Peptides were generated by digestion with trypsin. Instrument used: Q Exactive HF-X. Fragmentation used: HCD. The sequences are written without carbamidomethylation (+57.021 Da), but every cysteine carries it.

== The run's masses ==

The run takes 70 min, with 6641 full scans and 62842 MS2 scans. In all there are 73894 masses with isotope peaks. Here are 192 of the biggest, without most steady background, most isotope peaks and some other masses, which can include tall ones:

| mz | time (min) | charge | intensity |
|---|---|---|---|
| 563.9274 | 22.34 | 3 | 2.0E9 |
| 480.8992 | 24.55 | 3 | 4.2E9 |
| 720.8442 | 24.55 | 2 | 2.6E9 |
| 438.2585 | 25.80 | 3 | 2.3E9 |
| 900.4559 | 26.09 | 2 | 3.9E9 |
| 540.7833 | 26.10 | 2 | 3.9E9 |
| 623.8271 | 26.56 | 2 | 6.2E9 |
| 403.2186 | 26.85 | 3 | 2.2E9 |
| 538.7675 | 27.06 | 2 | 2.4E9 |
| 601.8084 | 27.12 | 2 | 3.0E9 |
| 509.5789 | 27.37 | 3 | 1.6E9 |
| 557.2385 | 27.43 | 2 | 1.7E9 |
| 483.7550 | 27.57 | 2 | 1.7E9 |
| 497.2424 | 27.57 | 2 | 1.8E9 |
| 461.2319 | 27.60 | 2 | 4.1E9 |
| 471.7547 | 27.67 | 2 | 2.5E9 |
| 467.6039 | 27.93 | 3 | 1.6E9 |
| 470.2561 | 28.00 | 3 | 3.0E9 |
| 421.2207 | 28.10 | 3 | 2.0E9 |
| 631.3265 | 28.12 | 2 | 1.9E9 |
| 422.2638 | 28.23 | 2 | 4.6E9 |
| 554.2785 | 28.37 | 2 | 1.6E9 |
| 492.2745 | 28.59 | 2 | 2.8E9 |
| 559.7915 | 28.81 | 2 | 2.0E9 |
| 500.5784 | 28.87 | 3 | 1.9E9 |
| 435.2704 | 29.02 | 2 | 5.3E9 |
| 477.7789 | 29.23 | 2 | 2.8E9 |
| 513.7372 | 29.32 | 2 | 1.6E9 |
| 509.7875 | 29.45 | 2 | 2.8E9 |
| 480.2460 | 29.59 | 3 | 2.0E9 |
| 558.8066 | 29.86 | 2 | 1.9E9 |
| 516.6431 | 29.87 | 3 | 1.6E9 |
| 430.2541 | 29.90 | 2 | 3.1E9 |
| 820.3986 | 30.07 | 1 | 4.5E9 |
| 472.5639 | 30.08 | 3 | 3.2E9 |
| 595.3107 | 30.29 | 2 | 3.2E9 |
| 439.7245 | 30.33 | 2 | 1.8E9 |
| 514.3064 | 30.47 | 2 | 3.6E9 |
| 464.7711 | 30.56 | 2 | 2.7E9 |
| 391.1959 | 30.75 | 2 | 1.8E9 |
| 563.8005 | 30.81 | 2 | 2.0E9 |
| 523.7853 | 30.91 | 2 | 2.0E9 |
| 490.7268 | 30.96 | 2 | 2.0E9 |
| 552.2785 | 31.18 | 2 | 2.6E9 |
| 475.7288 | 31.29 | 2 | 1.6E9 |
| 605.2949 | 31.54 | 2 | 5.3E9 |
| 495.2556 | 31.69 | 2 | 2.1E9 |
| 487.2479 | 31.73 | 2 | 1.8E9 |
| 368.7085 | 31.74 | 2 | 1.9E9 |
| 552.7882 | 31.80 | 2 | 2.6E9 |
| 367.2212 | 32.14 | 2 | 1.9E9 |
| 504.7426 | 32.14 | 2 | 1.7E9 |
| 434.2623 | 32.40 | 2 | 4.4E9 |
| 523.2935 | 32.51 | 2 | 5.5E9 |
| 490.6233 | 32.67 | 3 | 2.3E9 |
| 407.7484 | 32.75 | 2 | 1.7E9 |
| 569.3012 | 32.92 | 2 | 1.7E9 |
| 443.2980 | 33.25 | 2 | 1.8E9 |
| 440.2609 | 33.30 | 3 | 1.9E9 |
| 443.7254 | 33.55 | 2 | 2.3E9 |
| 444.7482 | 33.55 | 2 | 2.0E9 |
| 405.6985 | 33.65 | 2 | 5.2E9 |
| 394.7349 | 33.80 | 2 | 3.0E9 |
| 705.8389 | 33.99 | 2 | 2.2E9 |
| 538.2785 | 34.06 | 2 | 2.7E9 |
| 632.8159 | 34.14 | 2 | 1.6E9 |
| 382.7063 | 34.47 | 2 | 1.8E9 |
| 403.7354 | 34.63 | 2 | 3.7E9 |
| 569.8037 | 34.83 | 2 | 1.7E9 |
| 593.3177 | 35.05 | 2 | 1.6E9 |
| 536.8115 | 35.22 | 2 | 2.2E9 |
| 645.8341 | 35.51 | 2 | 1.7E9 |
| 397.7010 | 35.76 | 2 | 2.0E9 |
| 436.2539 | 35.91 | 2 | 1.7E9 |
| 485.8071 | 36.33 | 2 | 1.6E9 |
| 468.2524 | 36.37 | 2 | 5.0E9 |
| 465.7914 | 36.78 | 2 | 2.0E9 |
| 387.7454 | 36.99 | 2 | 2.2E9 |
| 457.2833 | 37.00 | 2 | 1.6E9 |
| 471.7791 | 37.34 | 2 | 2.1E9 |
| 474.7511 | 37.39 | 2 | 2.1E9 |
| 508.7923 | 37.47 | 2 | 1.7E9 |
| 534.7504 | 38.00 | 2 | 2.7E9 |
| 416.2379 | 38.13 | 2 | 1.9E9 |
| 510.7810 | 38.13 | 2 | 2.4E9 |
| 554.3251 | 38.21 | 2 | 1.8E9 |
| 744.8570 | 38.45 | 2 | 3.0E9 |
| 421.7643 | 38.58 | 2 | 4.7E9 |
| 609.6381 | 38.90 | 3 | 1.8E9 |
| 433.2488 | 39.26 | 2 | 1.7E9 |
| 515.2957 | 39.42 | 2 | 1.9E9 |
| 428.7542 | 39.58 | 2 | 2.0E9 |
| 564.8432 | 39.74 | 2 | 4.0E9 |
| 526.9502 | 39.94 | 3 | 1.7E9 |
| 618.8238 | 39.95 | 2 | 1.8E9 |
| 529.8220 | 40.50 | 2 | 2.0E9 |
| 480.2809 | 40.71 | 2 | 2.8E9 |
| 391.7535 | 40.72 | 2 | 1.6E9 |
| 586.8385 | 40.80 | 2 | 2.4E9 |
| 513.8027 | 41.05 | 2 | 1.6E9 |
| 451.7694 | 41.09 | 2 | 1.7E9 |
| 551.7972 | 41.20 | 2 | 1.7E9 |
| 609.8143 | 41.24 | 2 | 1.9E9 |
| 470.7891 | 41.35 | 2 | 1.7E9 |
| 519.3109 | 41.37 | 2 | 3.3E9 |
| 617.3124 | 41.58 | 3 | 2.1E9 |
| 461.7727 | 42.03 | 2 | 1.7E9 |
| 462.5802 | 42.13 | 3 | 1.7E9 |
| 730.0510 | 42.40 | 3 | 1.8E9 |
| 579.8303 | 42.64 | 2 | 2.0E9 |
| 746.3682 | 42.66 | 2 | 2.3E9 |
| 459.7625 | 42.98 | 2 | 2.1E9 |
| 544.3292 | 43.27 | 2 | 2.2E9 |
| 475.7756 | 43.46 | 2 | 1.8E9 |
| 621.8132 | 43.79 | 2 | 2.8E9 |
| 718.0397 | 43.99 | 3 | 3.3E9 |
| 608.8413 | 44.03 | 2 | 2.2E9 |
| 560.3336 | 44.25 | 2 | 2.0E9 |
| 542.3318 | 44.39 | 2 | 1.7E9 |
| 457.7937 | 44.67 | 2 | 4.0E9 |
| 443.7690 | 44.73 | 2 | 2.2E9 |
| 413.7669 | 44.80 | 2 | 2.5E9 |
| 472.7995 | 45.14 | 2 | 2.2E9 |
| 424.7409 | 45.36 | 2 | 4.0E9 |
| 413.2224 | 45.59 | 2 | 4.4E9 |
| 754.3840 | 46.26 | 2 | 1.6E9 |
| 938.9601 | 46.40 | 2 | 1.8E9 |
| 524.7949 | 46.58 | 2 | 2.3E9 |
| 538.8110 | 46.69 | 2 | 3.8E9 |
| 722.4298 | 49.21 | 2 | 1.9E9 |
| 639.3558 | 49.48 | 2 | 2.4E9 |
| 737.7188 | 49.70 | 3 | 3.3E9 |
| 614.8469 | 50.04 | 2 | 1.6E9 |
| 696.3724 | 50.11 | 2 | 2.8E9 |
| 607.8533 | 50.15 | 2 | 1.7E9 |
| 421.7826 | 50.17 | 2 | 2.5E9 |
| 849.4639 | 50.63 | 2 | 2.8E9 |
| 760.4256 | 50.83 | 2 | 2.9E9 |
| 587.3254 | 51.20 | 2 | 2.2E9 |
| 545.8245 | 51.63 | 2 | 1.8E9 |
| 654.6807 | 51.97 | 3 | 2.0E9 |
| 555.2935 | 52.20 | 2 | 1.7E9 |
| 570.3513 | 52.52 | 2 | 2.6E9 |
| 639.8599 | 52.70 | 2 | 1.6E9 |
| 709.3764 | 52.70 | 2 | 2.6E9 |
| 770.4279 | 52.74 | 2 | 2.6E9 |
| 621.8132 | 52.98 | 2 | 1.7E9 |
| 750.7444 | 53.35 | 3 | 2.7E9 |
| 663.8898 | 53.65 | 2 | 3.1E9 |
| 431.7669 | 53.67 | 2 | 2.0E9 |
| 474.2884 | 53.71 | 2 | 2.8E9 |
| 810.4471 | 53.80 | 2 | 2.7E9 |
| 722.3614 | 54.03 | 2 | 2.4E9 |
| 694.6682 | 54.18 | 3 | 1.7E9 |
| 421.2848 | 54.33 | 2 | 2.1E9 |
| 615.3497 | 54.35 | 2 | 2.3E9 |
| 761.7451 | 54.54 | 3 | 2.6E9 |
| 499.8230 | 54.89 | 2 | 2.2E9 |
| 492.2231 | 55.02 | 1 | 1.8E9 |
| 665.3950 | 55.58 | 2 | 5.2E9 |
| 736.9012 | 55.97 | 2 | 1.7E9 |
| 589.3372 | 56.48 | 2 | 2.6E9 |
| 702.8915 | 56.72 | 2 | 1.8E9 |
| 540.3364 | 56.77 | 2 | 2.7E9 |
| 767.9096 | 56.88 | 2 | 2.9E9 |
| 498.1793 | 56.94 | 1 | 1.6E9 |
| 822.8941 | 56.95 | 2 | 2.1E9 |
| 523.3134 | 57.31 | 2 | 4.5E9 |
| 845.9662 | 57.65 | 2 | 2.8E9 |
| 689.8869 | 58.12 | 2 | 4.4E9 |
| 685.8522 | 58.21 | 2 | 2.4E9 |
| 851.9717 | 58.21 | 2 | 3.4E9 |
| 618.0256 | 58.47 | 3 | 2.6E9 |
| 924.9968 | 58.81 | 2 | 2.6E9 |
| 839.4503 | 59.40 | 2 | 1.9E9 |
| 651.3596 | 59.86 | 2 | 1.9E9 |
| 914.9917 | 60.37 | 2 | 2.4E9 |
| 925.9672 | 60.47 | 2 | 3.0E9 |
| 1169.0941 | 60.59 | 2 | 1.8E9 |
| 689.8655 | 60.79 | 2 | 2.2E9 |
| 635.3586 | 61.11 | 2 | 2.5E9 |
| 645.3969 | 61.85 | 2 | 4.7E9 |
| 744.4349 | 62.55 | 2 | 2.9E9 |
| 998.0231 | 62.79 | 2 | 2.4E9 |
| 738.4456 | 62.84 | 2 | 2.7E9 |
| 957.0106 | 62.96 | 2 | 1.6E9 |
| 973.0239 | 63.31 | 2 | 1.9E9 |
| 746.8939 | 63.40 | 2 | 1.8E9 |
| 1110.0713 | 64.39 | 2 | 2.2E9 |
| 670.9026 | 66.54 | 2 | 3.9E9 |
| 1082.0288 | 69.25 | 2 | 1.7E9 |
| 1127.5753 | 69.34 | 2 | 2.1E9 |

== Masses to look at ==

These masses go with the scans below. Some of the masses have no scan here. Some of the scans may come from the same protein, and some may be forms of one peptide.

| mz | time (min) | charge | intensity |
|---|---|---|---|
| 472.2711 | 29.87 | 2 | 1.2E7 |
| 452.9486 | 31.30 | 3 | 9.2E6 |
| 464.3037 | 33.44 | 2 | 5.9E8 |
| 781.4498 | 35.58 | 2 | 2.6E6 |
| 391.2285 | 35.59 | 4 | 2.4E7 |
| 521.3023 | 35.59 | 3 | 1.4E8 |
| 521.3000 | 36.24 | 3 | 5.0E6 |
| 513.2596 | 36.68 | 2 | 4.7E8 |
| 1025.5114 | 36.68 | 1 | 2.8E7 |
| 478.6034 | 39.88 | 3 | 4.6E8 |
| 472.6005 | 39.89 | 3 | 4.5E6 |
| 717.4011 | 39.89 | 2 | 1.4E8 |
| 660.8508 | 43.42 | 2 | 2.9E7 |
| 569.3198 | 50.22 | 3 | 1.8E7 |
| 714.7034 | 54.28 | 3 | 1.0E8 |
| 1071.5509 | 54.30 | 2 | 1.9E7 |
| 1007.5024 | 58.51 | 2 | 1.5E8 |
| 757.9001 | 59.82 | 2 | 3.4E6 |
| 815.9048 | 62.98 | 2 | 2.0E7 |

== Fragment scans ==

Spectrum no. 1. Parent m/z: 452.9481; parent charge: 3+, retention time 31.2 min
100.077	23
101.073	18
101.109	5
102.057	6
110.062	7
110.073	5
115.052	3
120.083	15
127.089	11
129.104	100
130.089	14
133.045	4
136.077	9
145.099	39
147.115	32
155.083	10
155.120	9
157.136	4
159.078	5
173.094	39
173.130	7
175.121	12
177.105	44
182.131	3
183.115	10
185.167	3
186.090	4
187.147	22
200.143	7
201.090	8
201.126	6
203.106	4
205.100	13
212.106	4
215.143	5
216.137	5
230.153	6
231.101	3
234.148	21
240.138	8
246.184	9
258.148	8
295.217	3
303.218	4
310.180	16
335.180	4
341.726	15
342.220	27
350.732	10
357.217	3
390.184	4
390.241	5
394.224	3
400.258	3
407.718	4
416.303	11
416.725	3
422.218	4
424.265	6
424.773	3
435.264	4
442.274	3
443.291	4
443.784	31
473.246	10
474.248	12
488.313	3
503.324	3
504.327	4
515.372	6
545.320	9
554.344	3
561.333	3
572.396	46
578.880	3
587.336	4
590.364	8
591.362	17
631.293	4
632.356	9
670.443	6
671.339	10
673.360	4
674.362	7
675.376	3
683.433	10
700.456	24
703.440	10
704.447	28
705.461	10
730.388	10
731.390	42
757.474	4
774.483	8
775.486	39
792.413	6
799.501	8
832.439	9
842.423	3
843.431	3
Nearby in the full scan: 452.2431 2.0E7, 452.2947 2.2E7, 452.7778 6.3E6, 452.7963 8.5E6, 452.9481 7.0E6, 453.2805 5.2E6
Peaks accounted for: y1 +K at 147.115, y2 +V at 246.184, y4 +IE at 488.313, y7 +PTL at 799.501, y7++ at 400.258, y10++ +TKK at 578.880, b2 +AE at 201.090, b8++ at 435.264, y1-H2O at 129.104, y1-NH3 at 130.089, y3-H2O at 357.217, a2 at 173.094, K immonium at 101.109, E immonium at 102.057
First choice: AETKKPTLIEVK
Match confidence: very likely
From: Transketolase (tkt, A0AAW9JZU0)
Likely also present: GFQGVIKR/2 at m/z 452.78, with y1 at 175.121, b2 at 205.100, y2 at 303.218, b4 at 390.184, y3 at 416.303, y4 at 515.372, y5 at 572.396, y6 at 700.456

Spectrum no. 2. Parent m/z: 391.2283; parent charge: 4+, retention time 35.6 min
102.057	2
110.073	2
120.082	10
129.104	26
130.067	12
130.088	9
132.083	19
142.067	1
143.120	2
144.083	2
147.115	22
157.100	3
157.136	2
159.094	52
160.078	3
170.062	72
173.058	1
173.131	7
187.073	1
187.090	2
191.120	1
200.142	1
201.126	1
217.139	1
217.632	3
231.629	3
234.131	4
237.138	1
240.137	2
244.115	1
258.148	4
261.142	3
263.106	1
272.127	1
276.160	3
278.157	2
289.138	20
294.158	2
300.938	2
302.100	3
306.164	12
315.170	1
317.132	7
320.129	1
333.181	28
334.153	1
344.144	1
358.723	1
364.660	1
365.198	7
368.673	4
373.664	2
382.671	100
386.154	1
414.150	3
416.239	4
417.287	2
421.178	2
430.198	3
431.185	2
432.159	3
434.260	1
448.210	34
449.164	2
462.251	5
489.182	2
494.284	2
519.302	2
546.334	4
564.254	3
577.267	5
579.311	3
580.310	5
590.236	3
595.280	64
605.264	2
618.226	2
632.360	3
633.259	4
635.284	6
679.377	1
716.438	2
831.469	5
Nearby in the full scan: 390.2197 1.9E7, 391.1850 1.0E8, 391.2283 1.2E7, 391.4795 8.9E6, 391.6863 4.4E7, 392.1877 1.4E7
Peaks accounted for: y1 +K at 147.115, y4 +AAK at 417.287, y5 +E at 546.334, y7 +GI at 716.438, y7++ at 358.723, y8 +D at 831.469, y8++ at 416.239, y10++ +GV at 494.284, b2 +VH at 237.138, b3 +G at 294.158, b4 +A at 365.198, b5 +P at 462.251, b5++ at 231.629, b7 +LG at 632.360, y1-H2O at 129.104, y1-NH3 at 130.088, a5 at 434.260, E immonium at 102.057, H immonium at 110.073
First choice: VHGAPLGVDGIEAAKK
Match confidence: very likely
From: Transketolase (tkt, A0AAW9JZU0)

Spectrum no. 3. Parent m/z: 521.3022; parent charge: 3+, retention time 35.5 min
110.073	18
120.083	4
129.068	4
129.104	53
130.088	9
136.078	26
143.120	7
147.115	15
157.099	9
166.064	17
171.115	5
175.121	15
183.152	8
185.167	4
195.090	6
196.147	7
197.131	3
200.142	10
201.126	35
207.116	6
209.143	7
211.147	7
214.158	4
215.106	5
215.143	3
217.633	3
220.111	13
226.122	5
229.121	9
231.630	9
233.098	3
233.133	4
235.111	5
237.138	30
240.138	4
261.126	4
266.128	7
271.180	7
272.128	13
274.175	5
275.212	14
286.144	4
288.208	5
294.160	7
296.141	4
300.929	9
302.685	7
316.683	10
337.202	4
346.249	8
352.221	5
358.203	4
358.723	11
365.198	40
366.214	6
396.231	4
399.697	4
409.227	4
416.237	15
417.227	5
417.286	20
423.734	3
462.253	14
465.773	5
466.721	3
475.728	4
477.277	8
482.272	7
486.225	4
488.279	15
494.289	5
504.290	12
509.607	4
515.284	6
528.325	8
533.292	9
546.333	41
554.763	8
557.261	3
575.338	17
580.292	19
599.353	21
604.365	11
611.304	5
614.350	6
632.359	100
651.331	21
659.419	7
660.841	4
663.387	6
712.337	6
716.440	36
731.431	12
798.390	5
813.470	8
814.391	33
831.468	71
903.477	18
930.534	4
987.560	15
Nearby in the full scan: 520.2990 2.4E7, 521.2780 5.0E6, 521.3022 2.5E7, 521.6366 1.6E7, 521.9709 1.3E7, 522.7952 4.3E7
The same neutral mass as scan 2, at another charge and at about the same time. Shared peaks include that scan's y1, y4, y5, y7, y7++, y8, y8++ and y10++.
Peaks accounted for: y1 +K at 147.115, y2 +K at 275.212, y3 +A at 346.249, y4 +A at 417.286, y5 +E at 546.333, y6 +I at 659.419, y7 +G at 716.440, y7++ at 358.723, y8 +D at 831.468, y8++ at 416.237, y9 +V at 930.534, y9++ at 465.773, y10 +G at 987.560, y10++ at 494.289, y12++ +PL at 599.353, y14++ +GA at 663.387, y15+++ +H at 488.279, b2 +VH at 237.138, b3 +G at 294.160, b4 +A at 365.198, b5 +P at 462.253, b5++ at 231.630, b6 +L at 575.338, b7 +G at 632.359, b7++ at 316.683, b8 +V at 731.431, b8++ at 366.214, b9++ +D at 423.734, b10 +G at 903.477, y1-H2O at 129.104, y1-NH3 at 130.088, y5-H2O at 528.325, b7-H2O at 614.350, a4 at 337.202, a7 at 604.365, int. GA at 129.068, int. LG-CO at 143.120, int. GV at 157.099, int. LG at 171.115, int. PL-CO at 183.152, int. HG at 195.090, int. AK at 200.142, int. PL at 211.147, int. VD at 215.106, int. GAP at 226.122, int. HGA at 266.128, int. AAK at 271.180, int. GVD at 272.128, int. DGI at 286.144, H immonium at 110.073
First choice: VHGAPLGVDGIEAAKK
Match confidence: near certain
From: Transketolase (tkt, A0AAW9JZU0)

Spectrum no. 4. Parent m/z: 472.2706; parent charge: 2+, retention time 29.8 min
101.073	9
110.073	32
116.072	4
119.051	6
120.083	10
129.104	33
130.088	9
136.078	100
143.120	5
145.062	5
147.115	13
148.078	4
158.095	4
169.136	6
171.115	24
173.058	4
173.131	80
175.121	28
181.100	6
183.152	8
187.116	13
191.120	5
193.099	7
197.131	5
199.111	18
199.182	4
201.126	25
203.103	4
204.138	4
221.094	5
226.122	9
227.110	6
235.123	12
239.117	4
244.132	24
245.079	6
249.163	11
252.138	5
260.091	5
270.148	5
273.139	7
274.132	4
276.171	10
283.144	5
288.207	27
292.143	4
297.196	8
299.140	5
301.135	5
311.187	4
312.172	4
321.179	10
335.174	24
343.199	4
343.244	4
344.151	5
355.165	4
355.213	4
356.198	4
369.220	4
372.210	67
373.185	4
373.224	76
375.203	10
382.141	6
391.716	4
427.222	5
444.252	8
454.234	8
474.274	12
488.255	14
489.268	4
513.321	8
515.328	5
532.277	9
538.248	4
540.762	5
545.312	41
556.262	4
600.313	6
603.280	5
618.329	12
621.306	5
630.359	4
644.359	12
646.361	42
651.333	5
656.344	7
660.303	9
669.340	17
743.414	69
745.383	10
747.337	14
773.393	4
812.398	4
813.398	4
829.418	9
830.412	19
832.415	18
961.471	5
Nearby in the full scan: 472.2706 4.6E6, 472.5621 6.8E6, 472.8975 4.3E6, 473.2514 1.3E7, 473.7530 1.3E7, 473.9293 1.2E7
Peaks accounted for: y1 +R at 175.121, y3 +AE at 375.203, y4 +V at 474.274, y5 +A at 545.312, y6 +T at 646.361, y7 +P at 743.414, y7++ at 372.210, b2 +TV at 201.126, y1-NH3 at 158.095, a2 at 173.131, int. PTA-H2O at 252.138, int. PTA at 270.148, int. TAVA at 343.199, int. VPTA at 369.220
First choice: TVPTAVAER
Match confidence: near certain
From: Transketolase (tkt, A0AAW9JZU0)

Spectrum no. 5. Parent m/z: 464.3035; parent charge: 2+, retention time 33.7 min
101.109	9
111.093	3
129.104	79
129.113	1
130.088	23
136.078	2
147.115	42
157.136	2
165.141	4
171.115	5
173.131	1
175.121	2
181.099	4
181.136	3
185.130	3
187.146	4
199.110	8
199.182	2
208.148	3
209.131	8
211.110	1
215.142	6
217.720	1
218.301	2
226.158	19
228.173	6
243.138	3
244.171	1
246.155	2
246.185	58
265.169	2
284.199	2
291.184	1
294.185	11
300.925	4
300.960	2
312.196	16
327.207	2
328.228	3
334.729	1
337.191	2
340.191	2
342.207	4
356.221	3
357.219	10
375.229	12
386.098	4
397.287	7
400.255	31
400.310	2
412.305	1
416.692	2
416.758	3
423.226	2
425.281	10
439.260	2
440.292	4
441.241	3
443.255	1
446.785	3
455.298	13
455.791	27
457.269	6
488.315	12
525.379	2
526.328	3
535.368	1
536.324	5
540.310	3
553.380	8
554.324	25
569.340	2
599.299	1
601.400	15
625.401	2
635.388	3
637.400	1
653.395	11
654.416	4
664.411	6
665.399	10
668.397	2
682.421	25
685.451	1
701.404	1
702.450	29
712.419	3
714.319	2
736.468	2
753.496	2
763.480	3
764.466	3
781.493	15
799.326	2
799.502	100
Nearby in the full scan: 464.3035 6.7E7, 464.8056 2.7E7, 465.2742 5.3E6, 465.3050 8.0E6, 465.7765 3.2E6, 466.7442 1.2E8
Compared with scan 1, this peptide measures about 429.23 Da lighter. The peaks in common include that scan's y1, y2, y4, y7 and y7++.
Peaks accounted for: y1 +K at 147.115, y2 +V at 246.185, y3 +E at 375.229, y4 +I at 488.315, y5 +L at 601.400, y6 +T at 702.450, y7 +P at 799.502, y7++ at 400.255, b2 +KP at 226.158, b3 +T at 327.207, b4 +L at 440.292, b5 +I at 553.380, b6 +E at 682.421, b7 +V at 781.493, y1-H2O at 129.104, y1-NH3 at 130.088, y2-H2O at 228.173, y3-H2O at 357.219, b2-H2O at 208.148, b2-NH3 at 209.131, b5-H2O at 535.368, b6-H2O at 664.411, b6-NH3 at 665.399, b7-H2O at 763.480, b7-NH3 at 764.466, a1 at 101.109, a7 at 753.496, precursor-H2O++ at 455.298, precursor-NH3++ at 455.791, int. PT-CO at 171.115, int. PT-H2O at 181.099, int. TL-CO at 187.146, int. PT at 199.110, int. TL at 215.142, int. IE at 243.138, int. PTL-H2O at 294.185, int. PTL at 312.196, int. TLI at 328.228, int. IEV at 342.207, int. LIE at 356.221, int. PTLI at 425.281, int. TLIE at 457.269, int. PTLIE at 554.324, int. PTLIEV at 653.395
First choice: KPTLIEVK
Match confidence: near certain
From: Transketolase (tkt, A0AAW9JZU0)

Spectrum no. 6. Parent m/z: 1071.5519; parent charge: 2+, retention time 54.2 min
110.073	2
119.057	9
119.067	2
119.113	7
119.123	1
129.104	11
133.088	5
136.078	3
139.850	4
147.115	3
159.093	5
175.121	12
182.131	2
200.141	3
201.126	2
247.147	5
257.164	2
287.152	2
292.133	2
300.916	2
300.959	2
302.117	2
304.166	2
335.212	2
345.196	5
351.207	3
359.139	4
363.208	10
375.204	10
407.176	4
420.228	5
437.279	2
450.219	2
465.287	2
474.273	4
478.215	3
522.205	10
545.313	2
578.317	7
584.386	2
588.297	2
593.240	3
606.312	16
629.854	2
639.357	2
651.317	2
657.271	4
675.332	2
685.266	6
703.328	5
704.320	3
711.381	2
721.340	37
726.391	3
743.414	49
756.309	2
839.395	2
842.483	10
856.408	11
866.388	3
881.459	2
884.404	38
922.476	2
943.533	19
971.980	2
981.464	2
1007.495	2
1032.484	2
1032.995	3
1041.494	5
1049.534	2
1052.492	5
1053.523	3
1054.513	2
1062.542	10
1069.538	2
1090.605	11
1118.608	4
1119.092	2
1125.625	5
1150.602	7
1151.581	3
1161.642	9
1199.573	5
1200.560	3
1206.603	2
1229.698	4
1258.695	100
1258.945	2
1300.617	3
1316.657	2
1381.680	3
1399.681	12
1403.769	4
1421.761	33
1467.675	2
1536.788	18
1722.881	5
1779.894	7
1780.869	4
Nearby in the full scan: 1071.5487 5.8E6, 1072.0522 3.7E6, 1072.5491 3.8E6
Relative to scan 4, this peptide measures about 1198.56 Da heavier. Recurring here: that scan's y1, y3, y4, y5 and y7. Moved by the same mass: that scan's b2 to 1399.681 (b12 here).
Peaks accounted for: y1 +R at 175.121, y2 +E at 304.166, y3 +A at 375.204, y4 +V at 474.273, y5 +A at 545.313, y7 +PT at 743.414, y8 +V at 842.483, y9 +T at 943.533, y10 +F at 1090.605, y11 +A at 1161.642, y12 +P at 1258.695, y12++ at 629.854, y13 +Y at 1421.761, y13++ at 711.381, y14 +D at 1536.788, y15 +W at 1722.881, y16 +G at 1779.894, y17++ +Y at 971.980, y18++ +A at 1007.495, b2 +KA at 200.141, b3 +Y at 363.208, b4 +G at 420.228, b5 +W at 606.312, b6 +D at 721.340, b7 +Y at 884.404, b8 +P at 981.464, b9 +A at 1052.492, b10 +F at 1199.573, b11 +T at 1300.617, b12 +V at 1399.681, y7-NH3 at 726.391, b2-H2O at 182.131, b3-H2O at 345.196, b5-H2O at 588.297, b6-H2O at 703.328, b6-NH3 at 704.320, b7-H2O at 866.388, b12-H2O at 1381.680, a3 at 335.212, a5 at 578.317, a7 at 856.408, precursor-H2O++ at 1062.542, int. TV at 201.126, int. AYG at 292.133, int. WD at 302.117, int. GWD at 359.139, int. YGW at 407.176, int. AYGW at 478.215, int. YGWD at 522.205, Y immonium at 136.078, W immonium at 159.093
First choice: KAYGWDYPAFTVPTAVAER
Match confidence: near certain
From: Transketolase (tkt, A0AAW9JZU0)

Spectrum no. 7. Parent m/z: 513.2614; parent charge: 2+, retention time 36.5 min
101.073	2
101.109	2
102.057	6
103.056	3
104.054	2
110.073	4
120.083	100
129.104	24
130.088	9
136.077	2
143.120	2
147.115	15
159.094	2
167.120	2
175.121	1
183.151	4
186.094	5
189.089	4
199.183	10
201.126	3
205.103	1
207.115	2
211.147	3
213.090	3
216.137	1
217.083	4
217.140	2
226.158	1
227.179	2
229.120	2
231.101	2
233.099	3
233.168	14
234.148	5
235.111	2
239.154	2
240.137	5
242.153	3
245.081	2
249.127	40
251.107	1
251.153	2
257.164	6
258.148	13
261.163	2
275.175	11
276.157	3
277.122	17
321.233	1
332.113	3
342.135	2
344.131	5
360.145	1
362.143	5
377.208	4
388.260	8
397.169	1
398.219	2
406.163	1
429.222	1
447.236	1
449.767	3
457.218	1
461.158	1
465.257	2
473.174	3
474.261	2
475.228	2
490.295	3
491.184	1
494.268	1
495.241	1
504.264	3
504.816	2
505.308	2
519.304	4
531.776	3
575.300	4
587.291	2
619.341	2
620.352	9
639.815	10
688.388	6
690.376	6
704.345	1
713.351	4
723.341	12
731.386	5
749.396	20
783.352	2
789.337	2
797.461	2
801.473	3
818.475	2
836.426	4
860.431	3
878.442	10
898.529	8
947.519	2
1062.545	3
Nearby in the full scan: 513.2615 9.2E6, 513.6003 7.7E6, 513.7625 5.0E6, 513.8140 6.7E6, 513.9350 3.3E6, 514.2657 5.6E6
Peaks accounted for: y1 +K at 147.115, y2 +Q at 275.175, y3 +I at 388.260, y4 +M at 519.304, y5 +T at 620.352, y6 +E at 749.396, y7 +E at 878.442, b2 +FE at 277.122, b3 +E at 406.163, y1-H2O at 129.104, y1-NH3 at 130.088, y2-H2O at 257.164, y2-NH3 at 258.148, y6-H2O at 731.386, y7-H2O at 860.431, a2 at 249.127, int. TM-CO at 205.103, int. ET-H2O at 213.090, int. ET at 231.101, int. TM at 233.099, int. IQ at 242.153, int. EET-H2O at 342.135, int. ETM-H2O at 344.131, int. EET at 360.145, int. ETM at 362.143, int. ETMI at 475.228, int. EETM at 491.184, Q immonium at 101.073, K immonium at 101.109, E immonium at 102.057, M immonium at 104.054, F immonium at 120.083
First choice: FEETMIQK
Match confidence: near certain
From: Transketolase (tkt, A0AAW9JZU0)
Likely also present: KPIIAGNWK/2 at m/z 513.81, with b2 at 226.158, y4 at 504.264, y5 at 575.300, y6 at 688.388, y7 at 801.473, y8 at 898.529

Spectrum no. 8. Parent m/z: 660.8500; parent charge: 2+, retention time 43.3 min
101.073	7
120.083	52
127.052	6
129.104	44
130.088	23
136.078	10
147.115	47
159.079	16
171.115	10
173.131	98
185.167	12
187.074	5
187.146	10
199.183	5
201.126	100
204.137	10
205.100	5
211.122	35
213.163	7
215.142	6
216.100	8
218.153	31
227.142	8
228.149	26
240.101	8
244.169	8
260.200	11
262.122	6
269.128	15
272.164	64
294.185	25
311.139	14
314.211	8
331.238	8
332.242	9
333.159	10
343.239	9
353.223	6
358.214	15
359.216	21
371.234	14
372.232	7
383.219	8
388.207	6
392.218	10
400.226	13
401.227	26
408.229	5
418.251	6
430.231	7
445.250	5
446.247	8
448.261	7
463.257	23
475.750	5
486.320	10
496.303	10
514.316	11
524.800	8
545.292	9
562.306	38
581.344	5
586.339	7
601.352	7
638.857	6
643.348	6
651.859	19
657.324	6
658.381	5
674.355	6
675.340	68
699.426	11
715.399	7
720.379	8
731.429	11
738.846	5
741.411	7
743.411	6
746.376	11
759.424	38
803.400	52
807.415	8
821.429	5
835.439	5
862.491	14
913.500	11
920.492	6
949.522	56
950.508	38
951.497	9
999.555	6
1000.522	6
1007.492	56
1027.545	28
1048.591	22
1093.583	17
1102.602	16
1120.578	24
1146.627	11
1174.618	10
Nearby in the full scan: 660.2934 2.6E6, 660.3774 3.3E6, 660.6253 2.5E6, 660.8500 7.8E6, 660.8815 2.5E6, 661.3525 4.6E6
Peaks accounted for: y1 +K at 147.115, y4 +GTS at 392.218, y5 +A at 463.257, y7 +PN(deam) at 675.340, y8 +A at 746.376, y9 +G at 803.400, y11 +GF at 1007.492, y12 +I at 1120.578, b2 +TV at 201.126, b3 +I at 314.211, b4 +G at 371.234, b8 at 743.411, y1-H2O at 129.104, y1-NH3 at 130.088, y5-H2O at 445.250, y7-H2O at 657.324, b4-H2O at 353.223, a2 at 173.131, a4 at 343.239, int. GFG at 262.122, int. GFGA at 333.159, F immonium at 120.083
First choice: TVIGFGAPN(deam)AGTSK
Match confidence: near certain
From: Transketolase (tkt, A0AAW9JZU0)

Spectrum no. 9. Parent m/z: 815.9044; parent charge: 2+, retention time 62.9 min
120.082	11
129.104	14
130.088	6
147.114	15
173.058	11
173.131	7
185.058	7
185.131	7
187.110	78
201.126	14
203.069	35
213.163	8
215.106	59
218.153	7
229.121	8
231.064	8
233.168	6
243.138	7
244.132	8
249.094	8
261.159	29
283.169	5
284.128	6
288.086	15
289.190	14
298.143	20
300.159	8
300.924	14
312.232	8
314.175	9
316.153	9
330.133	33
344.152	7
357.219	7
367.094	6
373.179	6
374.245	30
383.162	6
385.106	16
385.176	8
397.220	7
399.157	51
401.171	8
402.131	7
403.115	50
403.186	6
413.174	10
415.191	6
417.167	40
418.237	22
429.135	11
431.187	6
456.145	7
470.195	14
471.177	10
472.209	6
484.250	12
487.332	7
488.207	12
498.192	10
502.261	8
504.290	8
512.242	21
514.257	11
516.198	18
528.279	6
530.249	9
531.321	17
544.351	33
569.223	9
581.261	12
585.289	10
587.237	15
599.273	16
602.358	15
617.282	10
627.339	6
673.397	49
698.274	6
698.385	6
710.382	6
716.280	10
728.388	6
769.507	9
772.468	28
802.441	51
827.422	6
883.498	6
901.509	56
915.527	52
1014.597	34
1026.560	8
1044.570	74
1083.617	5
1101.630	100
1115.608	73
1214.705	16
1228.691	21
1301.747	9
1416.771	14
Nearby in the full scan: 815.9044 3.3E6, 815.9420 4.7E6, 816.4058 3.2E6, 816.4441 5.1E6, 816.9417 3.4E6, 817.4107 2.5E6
Peaks accounted for: y1 +K at 147.114, y2 +A at 218.153, y3 +A at 289.190, y4 +E at 418.237, y5 +I at 531.321, y6 +A at 602.358, y7 +A at 673.397, y8 +E at 802.441, y9 +I at 915.527, y10 +E at 1044.570, y11 +A at 1115.608, y12 +L at 1228.691, b2 +DG at 173.058, b3 +N(deam) at 288.086, b4 +D at 403.115, b5 +L at 516.198, b6 +A at 587.237, b7 +E at 716.280, y1-H2O at 129.104, y1-NH3 at 130.088, y2-NH3 at 201.126, y10-H2O at 1026.560, b4-H2O at 385.106, b5-H2O at 498.192, b6-H2O at 569.223, b7-H2O at 698.274, a5 at 488.207, int. DLA at 300.159, int. LAE at 314.175, int. N(deam)DL at 344.152, int. GN(deam)DL at 401.171, int. N(deam)DLA at 415.191
First choice: DGN(deam)DLAEIEAAIEAAK
Match confidence: near certain
From: Transketolase (tkt, A0AAW9JZU0)

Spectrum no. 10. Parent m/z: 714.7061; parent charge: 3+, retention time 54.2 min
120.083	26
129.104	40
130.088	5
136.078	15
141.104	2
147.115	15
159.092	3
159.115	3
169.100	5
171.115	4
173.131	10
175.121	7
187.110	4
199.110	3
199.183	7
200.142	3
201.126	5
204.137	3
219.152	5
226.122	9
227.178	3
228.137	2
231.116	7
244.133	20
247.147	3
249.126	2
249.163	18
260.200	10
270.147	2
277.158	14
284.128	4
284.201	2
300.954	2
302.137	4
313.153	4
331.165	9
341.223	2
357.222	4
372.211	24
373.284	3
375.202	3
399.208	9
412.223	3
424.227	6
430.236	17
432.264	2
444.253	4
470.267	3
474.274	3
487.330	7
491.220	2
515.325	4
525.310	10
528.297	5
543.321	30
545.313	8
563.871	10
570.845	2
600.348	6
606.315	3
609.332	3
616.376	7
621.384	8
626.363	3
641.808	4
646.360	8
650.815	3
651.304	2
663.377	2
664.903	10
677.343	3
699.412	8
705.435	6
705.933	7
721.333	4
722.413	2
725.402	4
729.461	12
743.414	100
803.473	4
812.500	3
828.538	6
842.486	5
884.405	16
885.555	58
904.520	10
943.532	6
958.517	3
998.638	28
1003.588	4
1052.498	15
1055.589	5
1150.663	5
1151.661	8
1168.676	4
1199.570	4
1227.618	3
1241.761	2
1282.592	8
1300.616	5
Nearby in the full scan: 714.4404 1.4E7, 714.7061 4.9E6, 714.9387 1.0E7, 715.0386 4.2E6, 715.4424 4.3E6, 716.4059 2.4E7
Same neutral mass as scan 6, in a different charge state and at about the same time. Shared peaks include scan 6's b11, y1, y3, y4, y5, y7, y8 and y9.
Peaks accounted for: y1 +R at 175.121, y3 +AE at 375.202, y4 +V at 474.274, y5 +A at 545.313, y6 +T at 646.360, y7 +P at 743.414, y7++ at 372.211, y8 +V at 842.486, y9 +T at 943.532, b2 +KA at 200.142, b5 +YGW at 606.315, b6 +D at 721.333, b7 +Y at 884.405, b9 +PA at 1052.498, b10 +F at 1199.570, b11 +T at 1300.616, b11++ at 650.815, y7-H2O at 725.402, b11-H2O++ at 641.808, int. PTA at 270.147, F immonium at 120.083, Y immonium at 136.078, W immonium at 159.092
First choice: KAYGWDYPAFTVPTAVAER
Match confidence: near certain
From: Transketolase (tkt, A0AAW9JZU0)
Likely also present: VSDKIGVIENLLK/2 at m/z 714.44, with y1 at 147.115, b2 at 187.110, y2 at 260.200, b3 at 302.137, y3 at 373.284, b4 at 430.236, y4 at 487.330, b5 at 543.321, y5 at 616.376, b7 at 699.412, y6 at 729.461, b8 at 812.500, y8 at 885.555, y9 at 998.638, b10 at 1055.589, b11 at 1168.676, y11 at 1241.761

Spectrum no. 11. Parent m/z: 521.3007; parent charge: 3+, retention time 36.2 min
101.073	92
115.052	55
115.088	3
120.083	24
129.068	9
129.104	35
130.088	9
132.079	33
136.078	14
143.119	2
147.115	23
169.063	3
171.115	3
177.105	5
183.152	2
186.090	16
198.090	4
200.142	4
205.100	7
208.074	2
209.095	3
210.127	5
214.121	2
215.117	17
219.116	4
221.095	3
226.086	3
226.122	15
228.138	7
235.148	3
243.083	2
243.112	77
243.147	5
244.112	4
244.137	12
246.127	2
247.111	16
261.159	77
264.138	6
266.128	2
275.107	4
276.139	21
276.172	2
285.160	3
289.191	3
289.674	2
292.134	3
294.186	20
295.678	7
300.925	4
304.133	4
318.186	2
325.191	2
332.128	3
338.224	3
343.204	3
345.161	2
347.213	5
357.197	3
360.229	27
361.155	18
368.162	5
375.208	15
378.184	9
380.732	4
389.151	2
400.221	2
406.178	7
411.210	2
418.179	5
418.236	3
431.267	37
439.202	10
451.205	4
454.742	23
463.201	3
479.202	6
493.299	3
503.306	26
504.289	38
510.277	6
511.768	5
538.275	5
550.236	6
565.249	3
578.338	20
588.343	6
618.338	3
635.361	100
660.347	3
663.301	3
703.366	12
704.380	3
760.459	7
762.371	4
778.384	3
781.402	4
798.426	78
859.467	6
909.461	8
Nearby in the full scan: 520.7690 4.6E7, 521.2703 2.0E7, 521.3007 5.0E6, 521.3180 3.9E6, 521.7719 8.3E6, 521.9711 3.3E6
Peaks accounted for: y1 +K at 147.115, y3 +AA at 289.191, y4 +E at 418.236, y6 +GI at 588.343, y7 +D at 703.366, y9 +GV at 859.467, b5 at 493.299, b6++ +P at 295.678, b8 +LG at 760.459, b8++ at 380.732, y1-H2O at 129.104, y1-NH3 at 130.088, y2-H2O at 200.142, y4-H2O at 400.221
First choice: KVHGAPLGVDGIEAAK
Match confidence: very likely
From: Transketolase (tkt, A0AAW9JZU0)

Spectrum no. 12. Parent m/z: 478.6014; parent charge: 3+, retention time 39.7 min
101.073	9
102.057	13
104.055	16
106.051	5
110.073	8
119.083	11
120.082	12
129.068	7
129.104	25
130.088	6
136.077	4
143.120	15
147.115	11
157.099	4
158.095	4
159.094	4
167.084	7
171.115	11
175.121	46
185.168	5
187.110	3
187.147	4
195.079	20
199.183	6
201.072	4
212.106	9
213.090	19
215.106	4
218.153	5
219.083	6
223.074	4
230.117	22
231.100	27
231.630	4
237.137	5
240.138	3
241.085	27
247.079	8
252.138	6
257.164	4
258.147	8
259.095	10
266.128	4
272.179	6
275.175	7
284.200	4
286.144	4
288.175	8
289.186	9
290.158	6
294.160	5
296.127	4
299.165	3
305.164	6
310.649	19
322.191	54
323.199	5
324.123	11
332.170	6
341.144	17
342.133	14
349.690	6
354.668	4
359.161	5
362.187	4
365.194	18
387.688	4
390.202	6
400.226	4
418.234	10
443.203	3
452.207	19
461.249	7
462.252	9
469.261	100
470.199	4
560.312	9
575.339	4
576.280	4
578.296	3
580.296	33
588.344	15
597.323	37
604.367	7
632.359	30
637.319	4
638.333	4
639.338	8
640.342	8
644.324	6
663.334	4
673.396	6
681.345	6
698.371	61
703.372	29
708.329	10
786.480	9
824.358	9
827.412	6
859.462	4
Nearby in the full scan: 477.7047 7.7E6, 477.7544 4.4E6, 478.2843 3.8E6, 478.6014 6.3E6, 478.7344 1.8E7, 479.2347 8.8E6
Compared with scan 11, the neutral mass is about 128.10 Da lighter. Recurring here: scan 11's y1, y4, y6, y7 and y9. Moved by the same mass, divided by the ion's charge: scan 11's b5 to 365.194 (b4 here), b6++ to 231.630 (b5++ here), b8 to 632.359 (b7 here).
Peaks accounted for: y1 +K at 147.115, y2 +A at 218.153, y4 +EA at 418.234, y6 +GI at 588.344, y7 +D at 703.372, y9 +GV at 859.462, b2 +VH at 237.137, b3 +G at 294.160, b4 +A at 365.194, b5 +P at 462.252, b5++ at 231.630, b6 +L at 575.339, b6++ at 288.175, b7 +G at 632.359, y1-H2O at 129.104, y1-NH3 at 130.088, y4-H2O at 400.226, a7 at 604.367, E immonium at 102.057, H immonium at 110.073
First choice: VHGAPLGVDGIEAAK
Match confidence: near certain
From: Transketolase (tkt, A0AAW9JZU0)

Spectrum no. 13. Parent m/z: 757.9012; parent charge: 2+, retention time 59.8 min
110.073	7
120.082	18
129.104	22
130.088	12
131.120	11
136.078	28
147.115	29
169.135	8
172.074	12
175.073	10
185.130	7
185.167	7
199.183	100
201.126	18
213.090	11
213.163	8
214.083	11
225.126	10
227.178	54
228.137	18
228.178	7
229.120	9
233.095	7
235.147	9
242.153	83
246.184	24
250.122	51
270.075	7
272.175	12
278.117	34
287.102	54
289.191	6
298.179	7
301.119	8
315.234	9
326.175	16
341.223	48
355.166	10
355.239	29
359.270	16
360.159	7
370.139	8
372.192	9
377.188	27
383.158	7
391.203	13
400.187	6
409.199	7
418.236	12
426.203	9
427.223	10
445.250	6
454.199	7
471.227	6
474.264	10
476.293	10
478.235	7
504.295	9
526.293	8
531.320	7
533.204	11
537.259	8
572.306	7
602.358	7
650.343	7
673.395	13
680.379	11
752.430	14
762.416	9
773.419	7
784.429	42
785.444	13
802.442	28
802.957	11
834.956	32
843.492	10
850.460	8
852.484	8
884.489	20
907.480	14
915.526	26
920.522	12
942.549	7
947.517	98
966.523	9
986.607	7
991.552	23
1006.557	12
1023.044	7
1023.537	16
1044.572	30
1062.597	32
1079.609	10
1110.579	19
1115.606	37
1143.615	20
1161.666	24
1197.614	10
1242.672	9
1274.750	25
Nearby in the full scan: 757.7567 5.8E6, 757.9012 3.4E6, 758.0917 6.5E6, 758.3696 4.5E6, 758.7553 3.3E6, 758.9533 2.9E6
Compared with scan 9, this peptide measures about 116.01 Da lighter. The peaks in common include that scan's y4, y5, y6, y7, y8, y9, y10 and y11. Moved by the same mass: that scan's b3 to 172.074 (b2 here), b4 to 287.102 (b3 here), b5 to 400.187 (b4 here), b6 to 471.227 (b5 here).
Peaks accounted for: y1 +K at 147.115, y3 +AA at 289.191, y4 +E at 418.236, y5 +I at 531.320, y6 +A at 602.358, y7 +A at 673.395, y8 +E at 802.442, y9 +I at 915.526, y10 +E at 1044.572, y11 +A at 1115.606, b2 +GN at 172.074, b3 +D at 287.102, b4 +L at 400.187, b5 +A at 471.227, y1-H2O at 129.104, y1-NH3 at 130.088, y2-NH3 at 201.126, y8-H2O at 784.429, b3-NH3 at 270.075, b4-NH3 at 383.158, b5-NH3 at 454.199, a4 at 372.192
First choice: GNDLAEIEAAIEAAK
Match confidence: near certain
From: Transketolase (tkt, A0AAW9JZU0)

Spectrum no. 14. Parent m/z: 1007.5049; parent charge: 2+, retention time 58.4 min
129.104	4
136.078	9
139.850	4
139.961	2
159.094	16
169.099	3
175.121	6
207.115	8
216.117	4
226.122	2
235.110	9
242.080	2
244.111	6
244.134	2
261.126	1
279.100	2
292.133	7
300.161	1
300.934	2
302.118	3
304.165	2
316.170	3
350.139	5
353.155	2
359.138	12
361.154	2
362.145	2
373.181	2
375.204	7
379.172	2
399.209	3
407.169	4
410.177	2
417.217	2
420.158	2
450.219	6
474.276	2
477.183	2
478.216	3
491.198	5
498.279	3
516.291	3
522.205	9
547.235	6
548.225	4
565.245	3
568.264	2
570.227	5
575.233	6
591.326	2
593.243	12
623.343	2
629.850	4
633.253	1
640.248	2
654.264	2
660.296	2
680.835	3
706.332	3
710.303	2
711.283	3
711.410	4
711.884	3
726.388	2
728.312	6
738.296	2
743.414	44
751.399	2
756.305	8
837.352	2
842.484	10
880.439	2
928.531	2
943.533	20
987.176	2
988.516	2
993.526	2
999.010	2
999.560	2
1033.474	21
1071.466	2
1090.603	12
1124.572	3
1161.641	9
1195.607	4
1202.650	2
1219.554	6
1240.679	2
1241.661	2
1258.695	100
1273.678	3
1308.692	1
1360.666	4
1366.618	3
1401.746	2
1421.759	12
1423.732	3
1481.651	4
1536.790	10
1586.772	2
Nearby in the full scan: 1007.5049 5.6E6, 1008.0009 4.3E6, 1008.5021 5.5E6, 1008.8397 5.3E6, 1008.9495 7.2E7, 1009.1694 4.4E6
Compared with scan 6, this peptide measures about 128.09 Da lighter. Recurring here: scan 6's y8, y9, y10, y11, y12, y12++, y13 and y14. Shifted by that mass: that scan's b3 to 235.110 (b2 here), b4 to 292.133 (b3 here), b5 to 478.216 (b4 here), b6 to 593.243 (b5 here), b7 to 756.305 (b6 here).
Peaks accounted for: y1 +R at 175.121, y2 +E at 304.165, y3 +A at 375.204, y4 +V at 474.276, y7 +PTA at 743.414, y8 +V at 842.484, y9 +T at 943.533, y10 +F at 1090.603, y11 +A at 1161.641, y12 +P at 1258.695, y12++ at 629.850, y13 +Y at 1421.759, y14 +D at 1536.790, b2 +AY at 235.110, b3 +G at 292.133, b4 +W at 478.216, b5 +D at 593.243, b6 +Y at 756.305, b9 +PAF at 1071.466, y7-NH3 at 726.388, y12-H2O at 1240.679, y12-NH3 at 1241.661, b5-H2O at 575.233, b6-H2O at 738.296, a2 at 207.115, a4 at 450.219, a5 at 565.245, a6 at 728.312, int. PA at 169.099, int. GW-CO at 216.117, int. GW at 244.111, int. YP at 261.126, int. DY at 279.100, int. VAE at 300.161, int. WD at 302.118, int. PAF at 316.170, int. GWD at 359.138, int. PAFT at 417.217, int. PAFTV at 516.291, int. YGWD at 522.205, Y immonium at 136.078, W immonium at 159.094
First choice: AYGWDYPAFTVPTAVAER
Match confidence: near certain
From: Transketolase (tkt, A0AAW9JZU0)

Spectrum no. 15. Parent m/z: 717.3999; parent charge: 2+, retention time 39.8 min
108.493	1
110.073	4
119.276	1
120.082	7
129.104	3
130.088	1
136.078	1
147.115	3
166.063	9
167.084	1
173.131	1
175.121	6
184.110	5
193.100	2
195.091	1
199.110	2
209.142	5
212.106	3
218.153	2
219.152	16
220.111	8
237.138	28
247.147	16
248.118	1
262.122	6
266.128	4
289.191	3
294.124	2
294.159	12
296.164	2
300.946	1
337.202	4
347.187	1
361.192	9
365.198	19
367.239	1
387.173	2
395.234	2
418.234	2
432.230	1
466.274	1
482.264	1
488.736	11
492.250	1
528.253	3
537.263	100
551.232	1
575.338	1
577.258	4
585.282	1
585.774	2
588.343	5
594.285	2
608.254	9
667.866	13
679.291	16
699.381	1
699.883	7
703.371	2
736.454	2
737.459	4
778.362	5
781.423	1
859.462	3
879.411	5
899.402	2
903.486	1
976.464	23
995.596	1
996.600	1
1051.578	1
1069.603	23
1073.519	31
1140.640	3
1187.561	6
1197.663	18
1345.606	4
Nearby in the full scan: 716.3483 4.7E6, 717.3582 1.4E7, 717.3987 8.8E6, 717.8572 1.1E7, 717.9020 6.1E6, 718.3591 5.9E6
Same neutral mass as scan 12, at another charge and at about the same time. The peaks in common include that scan's b4, b6, y1, y2, y4, y6, y7 and y9.
Peaks accounted for: y1 +K at 147.115, y2 +A at 218.153, y3 +A at 289.191, y4 +E at 418.234, y6 +GI at 588.343, y7 +D at 703.371, y9 +GV at 859.462, y11 +PL at 1069.603, y12 +A at 1140.640, y13 +G at 1197.663, y14++ +H at 667.866, b2 +VH at 237.138, b3 +G at 294.159, b4 +A at 365.198, b6 +PL at 575.338, b10 at 903.486, y1-H2O at 129.104, y1-NH3 at 130.088, b4-H2O at 347.187, a2 at 209.142, a4 at 337.202, int. HGA at 266.128, int. PLGV at 367.239, int. PLGVD at 482.264, H immonium at 110.073
First choice: VHGAPLGVDGIEAAK
Match confidence: near certain
From: Transketolase (tkt, A0AAW9JZU0)
Likely also present: VFNPPTVAGTCDR/2 at m/z 717.36, with y1 at 175.121, b2 at 247.147, b3 at 361.192, y4 at 551.232, y5 at 608.254, y6 at 679.291, y7 at 778.362, y8 at 879.411, y9 at 976.464, y10 at 1073.519, y11 at 1187.561

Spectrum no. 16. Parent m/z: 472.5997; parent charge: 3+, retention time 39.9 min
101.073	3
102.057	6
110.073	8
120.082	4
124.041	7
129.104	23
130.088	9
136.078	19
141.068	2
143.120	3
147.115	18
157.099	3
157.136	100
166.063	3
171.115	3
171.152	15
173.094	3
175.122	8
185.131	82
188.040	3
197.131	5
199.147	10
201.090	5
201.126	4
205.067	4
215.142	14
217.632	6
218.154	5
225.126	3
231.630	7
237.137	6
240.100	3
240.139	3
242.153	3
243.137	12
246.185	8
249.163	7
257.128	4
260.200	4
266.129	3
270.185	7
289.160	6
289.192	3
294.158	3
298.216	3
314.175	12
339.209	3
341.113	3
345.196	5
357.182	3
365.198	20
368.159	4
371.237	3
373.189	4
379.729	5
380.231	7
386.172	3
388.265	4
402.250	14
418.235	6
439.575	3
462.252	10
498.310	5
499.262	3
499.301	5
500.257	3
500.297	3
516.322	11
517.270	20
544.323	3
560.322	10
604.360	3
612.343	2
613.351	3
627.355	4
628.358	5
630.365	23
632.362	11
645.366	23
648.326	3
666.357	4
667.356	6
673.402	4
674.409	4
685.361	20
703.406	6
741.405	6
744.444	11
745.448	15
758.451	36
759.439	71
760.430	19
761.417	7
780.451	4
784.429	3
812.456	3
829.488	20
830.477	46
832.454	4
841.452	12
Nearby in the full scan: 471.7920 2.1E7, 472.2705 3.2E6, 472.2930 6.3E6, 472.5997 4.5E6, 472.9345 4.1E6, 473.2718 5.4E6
Peaks accounted for: y1 +K at 147.115, y2 +A at 218.154, y3 +A at 289.192, y4 +E at 418.235, y7 +D(-h2o)GI at 685.361, y8 +V at 784.429, y9 +G at 841.452, y14+++ at 439.575, b2 +VH at 237.137, b3 +G at 294.158, b4 +A at 365.198, b5 +P at 462.252, b5++ at 231.630, b7 +LG at 632.362, y1-H2O at 129.104, y1-NH3 at 130.088, y2-NH3 at 201.126, y7-H2O at 667.356, a7 at 604.360, E immonium at 102.057, H immonium at 110.073
First choice: VHGAPLGVD(-h2o)GIEAAK
Match confidence: long shot
From: Transketolase (tkt, A0AAW9JZU0), if the peptide is right

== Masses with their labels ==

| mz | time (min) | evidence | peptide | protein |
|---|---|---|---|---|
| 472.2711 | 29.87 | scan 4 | TVPTAVAER | tkt |
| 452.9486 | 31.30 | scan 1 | AETKKPTLIEVK | tkt |
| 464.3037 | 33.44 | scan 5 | KPTLIEVK | tkt |
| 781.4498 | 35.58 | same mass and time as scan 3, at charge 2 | VHGAPLGVDGIEAAKK | tkt |
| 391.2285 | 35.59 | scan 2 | VHGAPLGVDGIEAAKK | tkt |
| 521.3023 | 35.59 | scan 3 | VHGAPLGVDGIEAAKK | tkt |
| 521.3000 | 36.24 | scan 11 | KVHGAPLGVDGIEAAK | tkt |
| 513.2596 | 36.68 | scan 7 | FEETMIQK | tkt |
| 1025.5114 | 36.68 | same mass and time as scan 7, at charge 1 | FEETMIQK | tkt |
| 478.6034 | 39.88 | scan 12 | VHGAPLGVDGIEAAK | tkt |
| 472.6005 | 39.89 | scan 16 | VHGAPLGVD(-h2o)GIEAAK (only a guess) | tkt, if the peptide is right |
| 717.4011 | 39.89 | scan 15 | VHGAPLGVDGIEAAK | tkt |
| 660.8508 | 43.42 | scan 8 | TVIGFGAPN(deam)AGTSK | tkt |
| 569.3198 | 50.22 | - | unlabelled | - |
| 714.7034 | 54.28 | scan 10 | KAYGWDYPAFTVPTAVAER | tkt |
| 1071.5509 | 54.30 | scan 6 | KAYGWDYPAFTVPTAVAER | tkt |
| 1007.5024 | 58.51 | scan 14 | AYGWDYPAFTVPTAVAER | tkt |
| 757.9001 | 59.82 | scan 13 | GNDLAEIEAAIEAAK | tkt |
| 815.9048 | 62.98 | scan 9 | DGN(deam)DLAEIEAAIEAAK | tkt |

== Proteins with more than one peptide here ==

- Scans 1, 2, 3, 4, 5, 6, 7, 8, 9, 10, 11, 12, 13, 14 and 15: 12 peptides of Transketolase (tkt, A0AAW9JZU0). These scans cover residues 219-302 of its 663 residues. Scan 16 may belong here too.